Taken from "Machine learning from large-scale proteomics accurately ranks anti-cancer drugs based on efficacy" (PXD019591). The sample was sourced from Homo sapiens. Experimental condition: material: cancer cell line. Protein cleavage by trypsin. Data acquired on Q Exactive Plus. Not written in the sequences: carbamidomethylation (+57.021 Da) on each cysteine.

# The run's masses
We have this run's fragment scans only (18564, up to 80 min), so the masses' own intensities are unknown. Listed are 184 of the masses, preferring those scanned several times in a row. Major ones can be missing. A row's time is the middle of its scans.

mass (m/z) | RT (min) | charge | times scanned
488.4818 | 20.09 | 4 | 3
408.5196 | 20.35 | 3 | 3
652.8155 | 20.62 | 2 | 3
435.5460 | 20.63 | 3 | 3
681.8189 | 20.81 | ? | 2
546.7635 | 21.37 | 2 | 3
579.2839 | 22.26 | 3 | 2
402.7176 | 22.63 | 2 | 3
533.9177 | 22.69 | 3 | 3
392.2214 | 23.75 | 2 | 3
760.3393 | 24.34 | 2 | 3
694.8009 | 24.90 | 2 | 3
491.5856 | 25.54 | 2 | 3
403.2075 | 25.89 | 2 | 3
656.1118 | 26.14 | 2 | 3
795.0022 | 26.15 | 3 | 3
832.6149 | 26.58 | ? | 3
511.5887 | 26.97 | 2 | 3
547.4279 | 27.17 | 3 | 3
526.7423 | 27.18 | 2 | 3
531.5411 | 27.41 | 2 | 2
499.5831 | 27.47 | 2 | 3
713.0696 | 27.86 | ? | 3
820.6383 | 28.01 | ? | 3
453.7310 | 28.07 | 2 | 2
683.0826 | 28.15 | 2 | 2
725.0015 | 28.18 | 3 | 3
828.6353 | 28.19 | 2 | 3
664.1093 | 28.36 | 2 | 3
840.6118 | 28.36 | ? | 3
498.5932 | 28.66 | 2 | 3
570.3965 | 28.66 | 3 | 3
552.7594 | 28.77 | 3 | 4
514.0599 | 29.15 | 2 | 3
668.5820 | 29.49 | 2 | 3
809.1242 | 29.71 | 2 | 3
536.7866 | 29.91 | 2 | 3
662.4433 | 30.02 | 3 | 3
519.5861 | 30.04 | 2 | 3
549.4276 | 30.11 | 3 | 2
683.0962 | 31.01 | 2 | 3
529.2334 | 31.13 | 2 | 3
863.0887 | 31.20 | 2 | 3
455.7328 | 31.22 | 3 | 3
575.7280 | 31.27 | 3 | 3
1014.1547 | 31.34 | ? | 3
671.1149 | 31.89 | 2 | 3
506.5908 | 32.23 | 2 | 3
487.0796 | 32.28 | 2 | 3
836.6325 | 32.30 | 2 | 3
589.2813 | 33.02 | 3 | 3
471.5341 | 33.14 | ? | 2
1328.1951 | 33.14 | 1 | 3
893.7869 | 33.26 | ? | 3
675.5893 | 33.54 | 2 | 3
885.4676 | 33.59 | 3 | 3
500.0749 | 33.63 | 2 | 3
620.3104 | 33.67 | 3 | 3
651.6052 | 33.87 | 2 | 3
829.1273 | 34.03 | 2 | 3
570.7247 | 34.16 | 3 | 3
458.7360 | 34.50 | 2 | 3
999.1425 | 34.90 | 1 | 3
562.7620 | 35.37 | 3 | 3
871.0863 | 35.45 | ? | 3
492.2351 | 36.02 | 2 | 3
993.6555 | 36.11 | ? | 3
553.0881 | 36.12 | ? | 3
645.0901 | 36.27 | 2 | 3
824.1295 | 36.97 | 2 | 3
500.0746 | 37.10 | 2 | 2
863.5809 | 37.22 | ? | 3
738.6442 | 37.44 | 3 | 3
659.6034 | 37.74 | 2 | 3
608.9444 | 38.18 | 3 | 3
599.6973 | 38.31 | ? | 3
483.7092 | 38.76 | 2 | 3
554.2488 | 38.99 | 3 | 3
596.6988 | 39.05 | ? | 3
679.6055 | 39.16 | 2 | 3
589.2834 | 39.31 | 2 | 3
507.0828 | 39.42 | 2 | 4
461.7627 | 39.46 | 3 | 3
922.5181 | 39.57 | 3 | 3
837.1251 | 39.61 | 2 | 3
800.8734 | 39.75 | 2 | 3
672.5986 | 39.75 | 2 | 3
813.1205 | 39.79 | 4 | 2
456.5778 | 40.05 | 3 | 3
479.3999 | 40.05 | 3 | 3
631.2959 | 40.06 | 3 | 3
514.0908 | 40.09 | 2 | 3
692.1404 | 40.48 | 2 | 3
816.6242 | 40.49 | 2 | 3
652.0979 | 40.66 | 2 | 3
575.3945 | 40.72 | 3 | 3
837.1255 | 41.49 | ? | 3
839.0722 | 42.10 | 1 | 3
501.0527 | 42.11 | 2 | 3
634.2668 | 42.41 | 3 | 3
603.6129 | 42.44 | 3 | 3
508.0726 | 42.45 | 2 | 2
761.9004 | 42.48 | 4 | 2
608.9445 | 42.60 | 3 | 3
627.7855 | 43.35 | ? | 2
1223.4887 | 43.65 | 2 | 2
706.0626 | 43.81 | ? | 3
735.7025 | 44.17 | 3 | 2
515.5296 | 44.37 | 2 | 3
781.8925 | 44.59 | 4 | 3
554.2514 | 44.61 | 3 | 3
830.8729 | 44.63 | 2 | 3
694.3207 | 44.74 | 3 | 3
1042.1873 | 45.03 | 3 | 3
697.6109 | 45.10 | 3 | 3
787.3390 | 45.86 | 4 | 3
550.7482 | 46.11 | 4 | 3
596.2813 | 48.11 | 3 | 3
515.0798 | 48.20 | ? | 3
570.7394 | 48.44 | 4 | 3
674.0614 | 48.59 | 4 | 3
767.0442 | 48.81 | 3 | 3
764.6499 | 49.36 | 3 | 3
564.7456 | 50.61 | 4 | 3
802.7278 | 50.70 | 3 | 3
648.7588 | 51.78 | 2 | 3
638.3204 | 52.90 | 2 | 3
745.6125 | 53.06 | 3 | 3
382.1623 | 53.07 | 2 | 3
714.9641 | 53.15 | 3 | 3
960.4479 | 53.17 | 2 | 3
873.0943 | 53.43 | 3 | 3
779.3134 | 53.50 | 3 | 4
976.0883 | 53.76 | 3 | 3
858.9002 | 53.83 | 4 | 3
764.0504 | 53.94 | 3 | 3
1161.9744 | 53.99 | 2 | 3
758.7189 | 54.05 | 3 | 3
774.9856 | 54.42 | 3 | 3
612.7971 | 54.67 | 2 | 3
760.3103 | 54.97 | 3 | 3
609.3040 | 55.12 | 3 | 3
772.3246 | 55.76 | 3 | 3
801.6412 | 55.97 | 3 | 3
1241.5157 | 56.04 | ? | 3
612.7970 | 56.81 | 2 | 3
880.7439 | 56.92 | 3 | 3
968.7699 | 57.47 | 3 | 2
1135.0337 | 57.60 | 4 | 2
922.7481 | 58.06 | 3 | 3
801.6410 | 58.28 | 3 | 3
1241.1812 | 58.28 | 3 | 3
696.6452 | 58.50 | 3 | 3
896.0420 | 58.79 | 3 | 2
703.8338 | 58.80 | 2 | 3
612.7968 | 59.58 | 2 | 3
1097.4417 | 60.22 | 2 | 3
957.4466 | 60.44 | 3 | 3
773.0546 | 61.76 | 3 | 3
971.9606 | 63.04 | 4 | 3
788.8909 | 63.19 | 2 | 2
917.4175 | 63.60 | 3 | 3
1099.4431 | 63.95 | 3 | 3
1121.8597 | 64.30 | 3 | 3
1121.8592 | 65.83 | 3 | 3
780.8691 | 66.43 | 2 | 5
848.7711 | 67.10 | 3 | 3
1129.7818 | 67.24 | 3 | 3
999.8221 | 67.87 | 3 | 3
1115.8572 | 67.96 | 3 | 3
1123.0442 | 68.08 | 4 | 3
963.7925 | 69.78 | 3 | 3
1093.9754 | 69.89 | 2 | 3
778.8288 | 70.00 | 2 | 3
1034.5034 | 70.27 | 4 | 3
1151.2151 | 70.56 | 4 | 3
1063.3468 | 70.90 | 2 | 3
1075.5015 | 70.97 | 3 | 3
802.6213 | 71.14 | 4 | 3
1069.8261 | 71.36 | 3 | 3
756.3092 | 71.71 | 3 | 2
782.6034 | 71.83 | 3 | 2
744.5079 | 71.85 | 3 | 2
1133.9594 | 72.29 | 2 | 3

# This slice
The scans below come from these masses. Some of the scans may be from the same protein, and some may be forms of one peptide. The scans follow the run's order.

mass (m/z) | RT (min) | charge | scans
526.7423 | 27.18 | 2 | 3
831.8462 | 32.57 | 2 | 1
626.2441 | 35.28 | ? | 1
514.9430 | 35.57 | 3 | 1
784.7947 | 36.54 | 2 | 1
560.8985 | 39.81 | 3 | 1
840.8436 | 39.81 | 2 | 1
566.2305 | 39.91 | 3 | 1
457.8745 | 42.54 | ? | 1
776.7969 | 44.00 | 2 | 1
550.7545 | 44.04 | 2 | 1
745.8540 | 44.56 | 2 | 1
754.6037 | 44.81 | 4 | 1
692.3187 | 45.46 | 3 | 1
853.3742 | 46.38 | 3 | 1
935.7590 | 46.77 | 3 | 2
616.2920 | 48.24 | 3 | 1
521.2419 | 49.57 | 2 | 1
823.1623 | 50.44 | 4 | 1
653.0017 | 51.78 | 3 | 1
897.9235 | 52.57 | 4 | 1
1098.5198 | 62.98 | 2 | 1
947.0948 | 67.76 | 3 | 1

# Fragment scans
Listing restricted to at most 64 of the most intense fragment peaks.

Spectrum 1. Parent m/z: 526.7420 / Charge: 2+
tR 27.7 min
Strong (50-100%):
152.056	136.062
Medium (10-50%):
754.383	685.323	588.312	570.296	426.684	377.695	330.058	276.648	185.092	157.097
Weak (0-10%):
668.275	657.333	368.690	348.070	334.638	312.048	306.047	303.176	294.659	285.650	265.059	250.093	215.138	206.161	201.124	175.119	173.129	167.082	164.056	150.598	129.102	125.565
Possible sequences: none found

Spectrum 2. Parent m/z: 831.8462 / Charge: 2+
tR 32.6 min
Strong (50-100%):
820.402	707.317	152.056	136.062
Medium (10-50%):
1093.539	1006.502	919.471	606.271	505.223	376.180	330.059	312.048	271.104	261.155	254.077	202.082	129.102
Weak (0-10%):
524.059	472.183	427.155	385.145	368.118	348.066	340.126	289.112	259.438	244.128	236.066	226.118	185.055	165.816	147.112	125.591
Possible sequences:
#1 SNSNS(ph)SSVITTEDNK [favoured]
#2 SNS(ph)NSSSVITTEDNK [outside chance]
Localization is not certain.
Protein: Filamin A-interacting protein 1-like (FILIP1L, Q4L180)
Explained peaks for the first candidate: y1+ +K at 147.112, y2+ +N at 261.155, y3+ +D at 376.180, y4+ +E at 505.223, y5+ +T at 606.271, y6+ +T at 707.317, y7+ +I at 820.402, y8+ +V at 919.471, y9+ +S at 1006.502, y10+ +S at 1093.539, b2+ +SN at 202.082, b3+ +S at 289.112, y1-H2O+ at 129.102, y2-NH3+ at 244.128, b2-NH3+ at 185.055, b3-H2O+ at 271.104, b4-H2O+ at 385.145

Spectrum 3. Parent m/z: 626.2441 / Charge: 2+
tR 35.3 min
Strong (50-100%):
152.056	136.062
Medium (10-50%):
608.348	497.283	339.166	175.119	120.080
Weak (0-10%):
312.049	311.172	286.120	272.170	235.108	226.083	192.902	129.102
Possible sequences:
#1 FSS(ph)VSS(ph)PQPR [uncertain]
#2 FSSVS(ph)S(ph)PQPR [outside chance]
#3 FSS(ph)VS(ph)SPQPR [outside chance]
Localization is not certain.
Protein: NHS-like protein 3 (NHSL3, Q9P206), if the peptide is right
Explained peaks for the first candidate: y1+ +R at 175.119, y2+ +P at 272.170, y4+ +PQ at 497.283, b2+ +FS at 235.108, imm. F at 120.080

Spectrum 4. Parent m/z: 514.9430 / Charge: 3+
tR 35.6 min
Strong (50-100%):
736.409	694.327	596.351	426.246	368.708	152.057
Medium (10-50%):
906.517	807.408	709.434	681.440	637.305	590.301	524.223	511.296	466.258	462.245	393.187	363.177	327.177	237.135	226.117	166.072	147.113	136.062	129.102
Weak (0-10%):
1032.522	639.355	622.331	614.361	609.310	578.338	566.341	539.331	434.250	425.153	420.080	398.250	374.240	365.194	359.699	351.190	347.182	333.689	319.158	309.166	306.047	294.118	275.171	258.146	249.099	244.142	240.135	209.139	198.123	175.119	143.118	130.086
Possible sequences:
#1 RST(ph)VLGLPQHVQK [favoured]
#2 RS(ph)TVLGLPQHVQK [outside chance]
Localization is not certain.
Protein: NHS-like protein 3 (NHSL3, Q9P206)
Explained peaks for the first candidate: y1+ +K at 147.113, y2+ +Q at 275.171, y3+ +V at 374.240, y4+ +H at 511.296, y5+ +Q at 639.355, y6+ +P at 736.409, y6++ at 368.708, y8+ +GL at 906.517, b2+ +RS at 244.142, b3+ +T(ph) at 425.153, b4+ +V at 524.223, b5+ +L at 637.305, b5++ at 319.158, b6+ +G at 694.327, b7+ +L at 807.408, b9+ +PQ at 1032.522, y1-H2O+ at 129.102, y1-NH3+ at 130.086, y2-NH3+ at 258.146, y5-NH3+ at 622.331, b3-H3PO4+ at 327.177, b4-H3PO4+ at 426.246, b5-H3PO4+ at 539.331, b6-H3PO4+ at 596.351, b7-H3PO4+ at 709.434, a5+ at 609.310, int(PQ-CO) at 198.123, int(HV-CO) at 209.139, int(PQ) at 226.117, int(HV) at 237.135, int(PQH) at 363.177, int(QHV) at 365.194, int(PQHV) at 462.245, int(PQHVQ) at 590.301

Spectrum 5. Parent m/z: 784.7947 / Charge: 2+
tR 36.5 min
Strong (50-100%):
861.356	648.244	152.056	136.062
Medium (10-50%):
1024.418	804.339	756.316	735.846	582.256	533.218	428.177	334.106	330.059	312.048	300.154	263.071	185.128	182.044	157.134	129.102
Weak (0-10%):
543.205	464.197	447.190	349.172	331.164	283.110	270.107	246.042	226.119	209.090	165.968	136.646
Possible sequences:
#1 LADM(ox)YGGVDS(ph)DKDS [secure]
Protein: Cadherin-6 (CDH6, P55285)
Explained peaks: y3+ +KDS at 349.172, y4+ +D at 464.197, b2+ +LA at 185.128, b3+ +D at 300.154, b4+ +M(ox) at 447.190, y3-H2O+ at 331.164, y5-H3PO4+ at 533.218, y6-H3PO4+ at 648.244, y8-H3PO4+ at 804.339, y9-H3PO4+ at 861.356, y10-H3PO4+ at 1024.418, a2+ at 157.134, int(DM(ox)) at 263.071, int(ADM(ox)) at 334.106

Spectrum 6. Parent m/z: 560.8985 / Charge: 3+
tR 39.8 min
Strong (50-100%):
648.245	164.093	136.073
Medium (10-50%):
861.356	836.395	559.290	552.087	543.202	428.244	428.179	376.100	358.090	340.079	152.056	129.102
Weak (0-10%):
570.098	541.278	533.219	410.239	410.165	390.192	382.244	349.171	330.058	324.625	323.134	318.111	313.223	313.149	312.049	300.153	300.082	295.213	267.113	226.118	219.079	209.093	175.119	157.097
Possible sequences:
#1 KLADMYGGVDS(ph)DKDS [favoured]
#2 KLADMYGGVDSDKDS(ph) [outside chance]
Localization is not certain.
Protein: Cadherin-6 (CDH6, P55285)
Explained peaks for the first candidate: y3+ +KDS at 349.171, b3+ +KLA at 313.223, b5+ +DM at 559.290, b7++ +YG at 390.192, b8+ +G at 836.395, y5-H3PO4+ at 533.219, y5-H3PO4++ at 267.113, y6-H3PO4+ at 648.245, y6-H3PO4++ at 324.625, y9-H3PO4+ at 861.356, b3-H2O+ at 295.213, b4-H2O+ at 410.239, b5-H2O+ at 541.278, int(GV-CO) at 129.102, int(GV) at 157.097, int(LAD) at 300.153, int(ADM) at 318.111

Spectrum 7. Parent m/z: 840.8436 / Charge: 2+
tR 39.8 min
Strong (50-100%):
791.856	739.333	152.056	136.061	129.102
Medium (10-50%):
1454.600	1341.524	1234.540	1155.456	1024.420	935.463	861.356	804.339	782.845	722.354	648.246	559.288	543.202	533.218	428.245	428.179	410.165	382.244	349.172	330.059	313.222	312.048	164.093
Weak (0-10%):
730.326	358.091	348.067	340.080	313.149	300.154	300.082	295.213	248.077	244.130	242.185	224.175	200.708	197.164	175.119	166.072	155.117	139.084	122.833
Possible sequences:
#1 KLADMYGGVDS(ph)DKDS [secure]
Protein: Cadherin-6 (CDH6, P55285)
Explained peaks: y3+ +KDS at 349.172, b2+ +KL at 242.185, b3+ +A at 313.222, b4+ +D at 428.245, b5+ +M at 559.288, b6+ +Y at 722.354, b9+ +GGV at 935.463, y5-H3PO4+ at 533.218, y6-H3PO4+ at 648.246, y8-H3PO4+ at 804.339, y9-H3PO4+ at 861.356, y10-H3PO4+ at 1024.420, y11-H3PO4+ at 1155.456, y13-H3PO4+ at 1341.524, y14-H3PO4+ at 1454.600, b2-H2O+ at 224.175, b3-H2O+ at 295.213, b12-H3PO4+ at 1234.540, b14-H3PO4++ at 739.333, parent-H3PO4++ at 791.856, int(DK) at 244.130, int(LAD) at 300.154

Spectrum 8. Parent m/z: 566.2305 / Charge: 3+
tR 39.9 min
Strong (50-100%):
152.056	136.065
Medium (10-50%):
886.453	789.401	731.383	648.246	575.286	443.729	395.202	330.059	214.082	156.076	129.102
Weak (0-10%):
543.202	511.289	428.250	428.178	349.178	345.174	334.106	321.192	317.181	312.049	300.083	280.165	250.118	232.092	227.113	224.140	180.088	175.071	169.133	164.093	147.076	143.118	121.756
Compared with scan 7, this peptide measures about 16.00 Da heavier. Shared peaks include scan 7's b4+ and y3+. Shifted by that mass: scan 7's b5+ to 575.286.
Possible sequences:
#1 KLADM(ox)YGGVDS(ph)DKDS [uncertain]
#2 KLADM(ox)YGGVDSDKDS(ph) [outside chance]
#3 KLADM(ox)Y(ph)GGVDSDKDS [outside chance]
Localization is not certain.
Protein: Cadherin-6 (CDH6, P55285)
Explained peaks for the first candidate: y3+ +KDS at 349.178, b4+ at 428.250, b5+ +M(ox) at 575.286, y6-H3PO4+ at 648.246, b5-CH4SO+ at 511.289

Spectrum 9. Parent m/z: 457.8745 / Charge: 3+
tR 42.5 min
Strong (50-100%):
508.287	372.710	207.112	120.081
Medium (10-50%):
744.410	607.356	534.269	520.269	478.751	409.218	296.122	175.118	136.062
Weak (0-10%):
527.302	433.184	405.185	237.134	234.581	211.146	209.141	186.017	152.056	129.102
Possible sequences:
#1 SFT(ph)PDHVVYAR [secure]
Protein: Caveolae-associated protein 1 (CAVIN1, Q6NZI2)
Explained peaks: y1+ +R at 175.118, y3+ +YA at 409.218, y4+ +V at 508.287, y5+ +V at 607.356, y6+ +H at 744.410, y6++ at 372.710, y8++ +PD at 478.751, y9-H3PO4++ at 520.269, a2+ at 207.112, int(HV-CO) at 209.141, int(HV) at 237.134, imm. F at 120.081

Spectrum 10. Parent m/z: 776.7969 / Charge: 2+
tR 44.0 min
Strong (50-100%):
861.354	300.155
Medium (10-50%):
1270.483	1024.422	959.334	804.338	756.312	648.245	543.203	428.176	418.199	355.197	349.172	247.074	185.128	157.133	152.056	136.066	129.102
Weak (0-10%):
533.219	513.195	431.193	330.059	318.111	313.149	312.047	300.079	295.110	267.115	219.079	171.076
Relative to scan 5, this peptide measures about 16.00 Da lighter. Recurring here: scan 5's b2+, b3+ and y3+. Moved by the same mass: scan 5's b4+ to 431.193.
Possible sequences:
#1 LADMYGGVDS(ph)DKDS [probable]
#2 LADMYGGVDSDKDS(ph) [outside chance]
Localization is not certain.
Protein: Cadherin-6 (CDH6, P55285)
Explained peaks for the first candidate: y3+ +KDS at 349.172, y9+ at 959.334, b2+ +LA at 185.128, b3+ +D at 300.155, b4+ +M at 431.193, y5-H3PO4+ at 533.219, y6-H3PO4+ at 648.245, y8-H3PO4+ at 804.338, y9-H3PO4+ at 861.354, y10-H3PO4+ at 1024.422, y12-H3PO4+ at 1270.483, a2+ at 157.133, int(DM-CO) at 219.079, int(DM) at 247.074, int(MY-CO) at 267.115, int(MY) at 295.110, int(ADM) at 318.111

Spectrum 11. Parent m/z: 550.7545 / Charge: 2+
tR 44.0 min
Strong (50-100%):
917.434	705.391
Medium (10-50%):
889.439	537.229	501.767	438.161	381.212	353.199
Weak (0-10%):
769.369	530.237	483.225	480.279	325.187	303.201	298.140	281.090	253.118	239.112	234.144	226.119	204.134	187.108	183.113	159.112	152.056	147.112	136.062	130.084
Possible sequences:
#1 IS(ph)DPQVFSK [secure]
Protein: Filamin A-interacting protein 1-like (FILIP1L, Q4L180)
Explained peaks: y1+ +K at 147.112, y2+ +S at 234.144, y3+ +F at 381.212, y4+ +V at 480.279, y6+ +PQ at 705.391, y6++ at 353.199, b2+ +IS(ph) at 281.090, y1-NH3+ at 130.084, y8-H3PO4+ at 889.439, b2-H3PO4+ at 183.113, b3-H3PO4+ at 298.140, parent-H3PO4++ at 501.767, int(PQ) at 226.119, int(PQV) at 325.187

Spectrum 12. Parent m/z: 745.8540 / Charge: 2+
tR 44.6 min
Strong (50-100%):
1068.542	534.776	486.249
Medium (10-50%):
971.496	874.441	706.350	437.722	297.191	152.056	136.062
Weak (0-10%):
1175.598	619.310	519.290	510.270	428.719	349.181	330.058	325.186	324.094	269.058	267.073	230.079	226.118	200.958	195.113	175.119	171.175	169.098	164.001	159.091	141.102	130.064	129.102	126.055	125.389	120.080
Possible sequences:
#1 S(ph)VGVPPPASPSYPR [secure]
Protein: NHS-like protein 3 (NHSL3, Q9P206)
Explained peaks: y1+ +R at 175.119, y5+ at 619.310, y6+ +S at 706.350, y8+ +PA at 874.441, y8++ at 437.722, y9+ +P at 971.496, y9++ at 486.249, y10+ +P at 1068.542, y10++ at 534.776, b2+ +S(ph)V at 267.073, b3+ +G at 324.094, y8-H2O++ at 428.719, b2-H3PO4+ at 169.098, b3-H3PO4+ at 226.118, b4-H3PO4+ at 325.186, b6-H3PO4+ at 519.290, int(PP) at 195.113

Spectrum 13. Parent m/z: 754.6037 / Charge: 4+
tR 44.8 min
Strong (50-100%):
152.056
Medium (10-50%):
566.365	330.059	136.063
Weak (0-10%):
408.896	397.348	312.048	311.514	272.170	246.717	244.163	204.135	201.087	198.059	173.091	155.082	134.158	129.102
Possible sequences:
#1 AESSSGGGTVPSSAGILEQGPSPGDGS(ph)PPKPK [outside chance]
#2 AESSSGGGTVPSSAGILEQGPS(ph)PGDGSPPKPK [outside chance]
Localization is not certain.
Protein: Rho GTPase-activating protein 17 (ARHGAP17, Q68EM7), if the peptide is right
Explained peaks for the first candidate: y2+ +PK at 244.163, y5+ +PPK at 566.365, b2+ +AE at 201.087, y1-H2O+ at 129.102, a2+ at 173.091

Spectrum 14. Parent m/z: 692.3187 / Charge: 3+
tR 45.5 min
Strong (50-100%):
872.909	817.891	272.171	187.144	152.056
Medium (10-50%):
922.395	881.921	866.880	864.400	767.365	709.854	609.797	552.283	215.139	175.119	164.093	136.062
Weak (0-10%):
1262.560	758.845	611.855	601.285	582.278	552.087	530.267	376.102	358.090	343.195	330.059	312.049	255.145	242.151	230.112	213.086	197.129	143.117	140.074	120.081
Possible sequences:
#1 TLQTDSIDSFETQRT(ph)PR [favoured]
#2 TLQTDSIDS(ph)FETQRTPR [outside chance]
#3 TLQTDSIDSFET(ph)QRTPR [outside chance]
Localization is not certain.
Protein: Retinoblastoma-associated protein (RB1, P06400)
Explained peaks for the first candidate: y1+ +R at 175.119, y2+ +P at 272.171, y12++ at 758.845, y14++ +TD at 866.880, b2+ +TL at 215.139, b3+ +Q at 343.195, y2-NH3+ at 255.145, y9-H3PO4++ at 552.283, y10-H3PO4++ at 609.797, y12-H3PO4++ at 709.854, y13-H3PO4++ at 767.365, y14-H3PO4++ at 817.891, y15-H3PO4++ at 881.921, y15-NH3++ at 922.395, b2-H2O+ at 197.129, a2+ at 187.144, int(QT) at 230.112, int(LQ) at 242.151, imm. F at 120.081

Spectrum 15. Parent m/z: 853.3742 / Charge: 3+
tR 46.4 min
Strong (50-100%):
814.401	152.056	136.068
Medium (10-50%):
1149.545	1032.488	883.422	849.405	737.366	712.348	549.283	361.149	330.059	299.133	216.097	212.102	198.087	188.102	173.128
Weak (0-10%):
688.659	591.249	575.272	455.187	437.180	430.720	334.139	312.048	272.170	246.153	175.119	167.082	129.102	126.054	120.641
Possible sequences:
#1 NTYPNSSS(ph)PGPGGLGGSVHYATMAR [uncertain]
#2 NTYPNS(ph)SSPGPGGLGGSVHYATMAR [outside chance]
#3 NTYPNSS(ph)SPGPGGLGGSVHYATMAR [outside chance]
Localization is not certain.
Protein: Dedicator of cytokinesis protein 7 (DOCK7, Q96N67)
Explained peaks for the first candidate: y1+ +R at 175.119, y2+ +A at 246.153, y5+ +ATM at 549.283, y6+ +Y at 712.348, y7+ +H at 849.405, y11+ at 1149.545, y11++ at 575.272, y15++ at 737.366, y17++ +PG at 814.401, b2+ +NT at 216.097, b2-H2O+ at 198.087, b3-H2O+ at 361.149, a2+ at 188.102, int(PN) at 212.102, int(PNS) at 299.133

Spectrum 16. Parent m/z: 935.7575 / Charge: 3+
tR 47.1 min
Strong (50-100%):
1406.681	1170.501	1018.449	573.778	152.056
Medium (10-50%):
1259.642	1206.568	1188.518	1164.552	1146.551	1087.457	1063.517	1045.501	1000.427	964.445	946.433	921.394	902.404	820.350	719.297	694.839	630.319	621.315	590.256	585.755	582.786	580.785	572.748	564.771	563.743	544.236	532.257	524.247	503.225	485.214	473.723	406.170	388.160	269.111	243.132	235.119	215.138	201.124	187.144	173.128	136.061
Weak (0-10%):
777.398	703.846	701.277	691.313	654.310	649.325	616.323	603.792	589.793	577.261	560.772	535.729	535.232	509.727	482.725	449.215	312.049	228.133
Possible sequences:
#1 VTPDHVQNTATLEITS(ph)PTTESPHSY [secure]
Protein: Filamin A-interacting protein 1-like (FILIP1L, Q4L180)
Explained peaks: y2+ +SY at 269.111, y3+ +H at 406.170, y4+ +P at 503.225, y5+ +S at 590.256, y6+ +E at 719.297, y7+ +T at 820.350, y8+ +T at 921.394, y9+ +P at 1018.449, y9++ at 509.727, b2+ +VT at 201.124, b6+ at 649.325, b7+ +Q at 777.398, b10+ +NTA at 1063.517, b10++ at 532.257, b11+ +T at 1164.552, b11++ at 582.786, b13+ +LE at 1406.681, b13++ at 703.846, y3-H2O+ at 388.160, y4-H2O+ at 485.214, y6-H2O+ at 701.277, y9-H2O+ at 1000.427, y10-H3PO4+ at 1087.457, y10-H3PO4++ at 544.236, y11-H3PO4+ at 1188.518, b10-H2O+ at 1045.501, b11-H2O+ at 1146.551, b11-H2O++ at 573.778, b12-H2O+ at 1259.642, b12-H2O++ at 630.319, b13-H2O++ at 694.839, a2+ at 173.128, int(TL-CO) at 187.144, int(TL) at 215.138, int(VQ) at 228.133, int(PH) at 235.119, int(LE) at 243.132, int(PDHV) at 449.215, int(PDHVQN) at 691.313

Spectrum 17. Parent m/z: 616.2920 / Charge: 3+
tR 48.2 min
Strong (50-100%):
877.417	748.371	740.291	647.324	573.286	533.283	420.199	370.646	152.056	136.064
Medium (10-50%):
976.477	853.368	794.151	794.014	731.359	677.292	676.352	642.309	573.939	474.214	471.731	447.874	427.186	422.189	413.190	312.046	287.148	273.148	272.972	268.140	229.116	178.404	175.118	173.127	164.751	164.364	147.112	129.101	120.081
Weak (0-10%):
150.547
Possible sequences:
#1 (pyro)-QRHS(ph)VSIVETNLGMGR [secure]
Protein: Rap guanine nucleotide exchange factor 2 (RAPGEF2, Q9Y4G8)
Explained peaks: y1+ +R at 175.118, y4+ +GMG at 420.199, y5+ +L at 533.283, y6+ +N at 647.324, y7+ +T at 748.371, y8+ +E at 877.417, y9+ +V at 976.477, b2+ +(pyro)-QR at 268.140, b4-H3PO4+ at 474.214, b5-H3PO4+ at 573.286, b5-H3PO4++ at 287.148, b6-H2O++ at 370.646, b7-H2O+ at 853.368, b7-H2O++ at 427.186, int(VE) at 229.116

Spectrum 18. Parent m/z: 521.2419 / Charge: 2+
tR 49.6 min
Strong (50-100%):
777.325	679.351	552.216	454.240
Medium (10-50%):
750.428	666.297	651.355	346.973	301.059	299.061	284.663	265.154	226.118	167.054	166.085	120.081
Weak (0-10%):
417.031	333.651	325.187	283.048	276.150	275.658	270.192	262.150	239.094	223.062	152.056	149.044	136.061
Possible sequences:
#1 RIS(ph)DPQVF [secure]
Protein: Filamin A-interacting protein 1-like (FILIP1L, Q4L180)
Explained peaks: y1+ +F at 166.085, y2+ +V at 265.154, b2+ +RI at 270.192, b4+ +S(ph)D at 552.216, b6+ +PQ at 777.325, b4-H3PO4+ at 454.240, b5-H3PO4++ at 276.150, b6-H3PO4+ at 679.351, int(PQ) at 226.118, int(PQV) at 325.187, imm. F at 120.081

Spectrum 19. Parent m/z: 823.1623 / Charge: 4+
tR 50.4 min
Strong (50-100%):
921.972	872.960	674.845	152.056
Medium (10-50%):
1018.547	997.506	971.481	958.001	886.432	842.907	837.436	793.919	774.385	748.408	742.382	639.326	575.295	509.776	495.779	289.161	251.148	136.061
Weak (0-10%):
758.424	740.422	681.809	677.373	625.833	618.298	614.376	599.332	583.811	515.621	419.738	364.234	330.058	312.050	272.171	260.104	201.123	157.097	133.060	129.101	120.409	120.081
Possible sequences:
#1 IHIHLGSPYMQAVASPVRPAS(ph)PSAPLQDNR [probable]
Protein: Filamin A-interacting protein 1-like (FILIP1L, Q4L180)
Explained peaks: y2+ +NR at 289.161, y6+ at 742.382, y9+ +PSA at 997.506, y15++ at 842.907, y16++ +S at 886.432, y18++ +VA at 971.481, b2+ +IH at 251.148, b3+ +I at 364.234, b5+ +HL at 614.376, b7+ +GS at 758.424, b9+ +PY at 1018.547, b9++ at 509.776, b10++ +M at 575.295, b11++ +Q at 639.326, b12++ +A at 674.845, y15-H3PO4++ at 793.919, y16-H3PO4++ at 837.436, y17-H3PO4++ at 872.960, y19-H3PO4++ at 958.001, b7-H2O+ at 740.422, int(MQ) at 260.104

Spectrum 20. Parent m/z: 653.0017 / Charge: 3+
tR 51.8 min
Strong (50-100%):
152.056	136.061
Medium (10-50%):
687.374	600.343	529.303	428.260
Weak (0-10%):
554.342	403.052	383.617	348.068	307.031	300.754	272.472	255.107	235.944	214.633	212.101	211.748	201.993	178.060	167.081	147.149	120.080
Possible sequences: no peptide assigned

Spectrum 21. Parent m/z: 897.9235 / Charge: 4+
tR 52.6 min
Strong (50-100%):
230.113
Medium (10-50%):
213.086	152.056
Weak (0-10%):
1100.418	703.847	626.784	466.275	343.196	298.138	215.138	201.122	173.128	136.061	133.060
Possible sequences:
#1 VTPDHVQNTATLEITS(ph)PTTESPHSYTSTAVIPN [outside chance]
#2 VTPDHVQNTATLEITSPTTES(ph)PHSYTSTAVIPN [outside chance]
Localization is not certain.
Protein: Filamin A-interacting protein 1-like (FILIP1L, Q4L180), if the peptide is right
Explained peaks for the first candidate: y1+ +N at 133.060, y2+ +P at 230.113, y3+ +I at 343.196, b2+ +VT at 201.122, b13++ at 703.847, y2-NH3+ at 213.086, a2+ at 173.128, int(TL) at 215.138

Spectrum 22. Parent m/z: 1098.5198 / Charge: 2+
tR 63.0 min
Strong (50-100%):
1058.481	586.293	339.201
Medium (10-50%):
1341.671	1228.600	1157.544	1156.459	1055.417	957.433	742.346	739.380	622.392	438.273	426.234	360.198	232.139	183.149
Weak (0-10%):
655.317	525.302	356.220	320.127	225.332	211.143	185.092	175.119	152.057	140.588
Possible sequences:
#1 TMSPIQVLAVTGSASS(ph)PEQGR [probable]
Protein: Filamin A-interacting protein 1-like (FILIP1L, Q4L180)
Explained peaks: y1+ +R at 175.119, y2+ +G at 232.139, y3+ +Q at 360.198, y5+ +PE at 586.293, y10+ at 1055.417, y11+ +T at 1156.459, b3+ +TMS at 320.127, y6-H3PO4+ at 655.317, y7-H3PO4+ at 742.346, y10-H3PO4+ at 957.433, y11-H3PO4+ at 1058.481, y12-H3PO4+ at 1157.544, y13-H3PO4+ at 1228.600, y14-H3PO4+ at 1341.671, b7-H2O+ at 739.380, int(PI-CO) at 183.149, int(SP) at 185.092, int(PI) at 211.143, int(PIQ) at 339.201, int(SPIQ) at 426.234, int(PIQV) at 438.273, int(PIQVLA) at 622.392

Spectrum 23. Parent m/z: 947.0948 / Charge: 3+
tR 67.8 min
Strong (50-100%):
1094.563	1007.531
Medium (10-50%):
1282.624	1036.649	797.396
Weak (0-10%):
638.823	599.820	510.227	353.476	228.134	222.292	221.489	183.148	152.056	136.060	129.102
Possible sequences:
#1 S(ph)KTSTEDLMNLEQGMSPITMATFAR [outside chance]
#2 SKTS(ph)TEDLMNLEQGMSPITMATFAR [outside chance]
#3 SKTST(ph)EDLMNLEQGMSPITMATFAR [outside chance]
#4 SKT(ph)STEDLMNLEQGMSPITMATFAR [outside chance]
Localization is not certain.
Protein: Filamin A-interacting protein 1-like (FILIP1L, Q4L180), if the peptide is right
Explained peaks for the first candidate: y7+ at 797.396, y9+ +PI at 1007.531, y10+ +S at 1094.563, y12+ +GM at 1282.624, int(NL) at 228.134

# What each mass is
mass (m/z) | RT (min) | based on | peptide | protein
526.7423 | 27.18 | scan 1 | unlabelled | -
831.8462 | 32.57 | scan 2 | SNSNS(ph)SSVITTEDNK (site uncertain) | FILIP1L
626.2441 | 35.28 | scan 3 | FSS(ph)VSS(ph)PQPR (only a guess) | NHSL3, if the peptide is right
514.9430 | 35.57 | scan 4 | RST(ph)VLGLPQHVQK (site uncertain) | NHSL3
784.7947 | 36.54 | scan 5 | LADM(ox)YGGVDS(ph)DKDS | CDH6
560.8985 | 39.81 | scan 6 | KLADMYGGVDS(ph)DKDS (site uncertain) | CDH6
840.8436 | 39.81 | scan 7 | KLADMYGGVDS(ph)DKDS | CDH6
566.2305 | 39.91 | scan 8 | KLADM(ox)YGGVDS(ph)DKDS (site uncertain) | CDH6
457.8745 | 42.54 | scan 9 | SFT(ph)PDHVVYAR | CAVIN1
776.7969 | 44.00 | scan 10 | LADMYGGVDS(ph)DKDS (site uncertain) | CDH6
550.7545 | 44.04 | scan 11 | IS(ph)DPQVFSK | FILIP1L
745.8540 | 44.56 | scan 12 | S(ph)VGVPPPASPSYPR | NHSL3
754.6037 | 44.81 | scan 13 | AESSSGGGTVPSSAGILEQGPSPGDGS(ph)PPKPK (only a guess) | ARHGAP17, if the peptide is right
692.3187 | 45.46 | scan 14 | TLQTDSIDSFETQRT(ph)PR (site uncertain) | RB1
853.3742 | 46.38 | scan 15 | NTYPNSSS(ph)PGPGGLGGSVHYATMAR (site uncertain) | DOCK7
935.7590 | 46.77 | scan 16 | VTPDHVQNTATLEITS(ph)PTTESPHSY | FILIP1L
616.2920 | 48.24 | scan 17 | (pyro)-QRHS(ph)VSIVETNLGMGR | RAPGEF2
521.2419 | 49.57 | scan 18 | RIS(ph)DPQVF | FILIP1L
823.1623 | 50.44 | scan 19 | IHIHLGSPYMQAVASPVRPAS(ph)PSAPLQDNR | FILIP1L
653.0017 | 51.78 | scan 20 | unlabelled | -
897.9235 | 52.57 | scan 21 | VTPDHVQNTATLEITS(ph)PTTESPHSYTSTAVIPN (only a guess) | FILIP1L, if the peptide is right
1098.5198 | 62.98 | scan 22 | TMSPIQVLAVTGSASS(ph)PEQGR | FILIP1L
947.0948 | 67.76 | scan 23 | S(ph)KTSTEDLMNLEQGMSPITMATFAR (only a guess) | FILIP1L, if the peptide is right

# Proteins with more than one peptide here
- Scans 2, 11, 16, 18, 19 and 22: 6 peptides of Filamin A-interacting protein 1-like (FILIP1L, Q4L180). These scans cover residues 789-798, 906-930, 998-1018 and 1047-1091 of its 1135 residues. Scans 21 and 23 may belong here too.
- Scans 4 and 12: 2 peptides of NHS-like protein 3 (NHSL3, Q9P206). These scans cover residues 160-172 and 971-984 of its 1035 residues. Scan 3 may belong here too.
- Scans 5, 6, 7, 8 and 10: 2 peptides of Cadherin-6 (CDH6, P55285). These scans cover residues 776-790 of its 790 residues.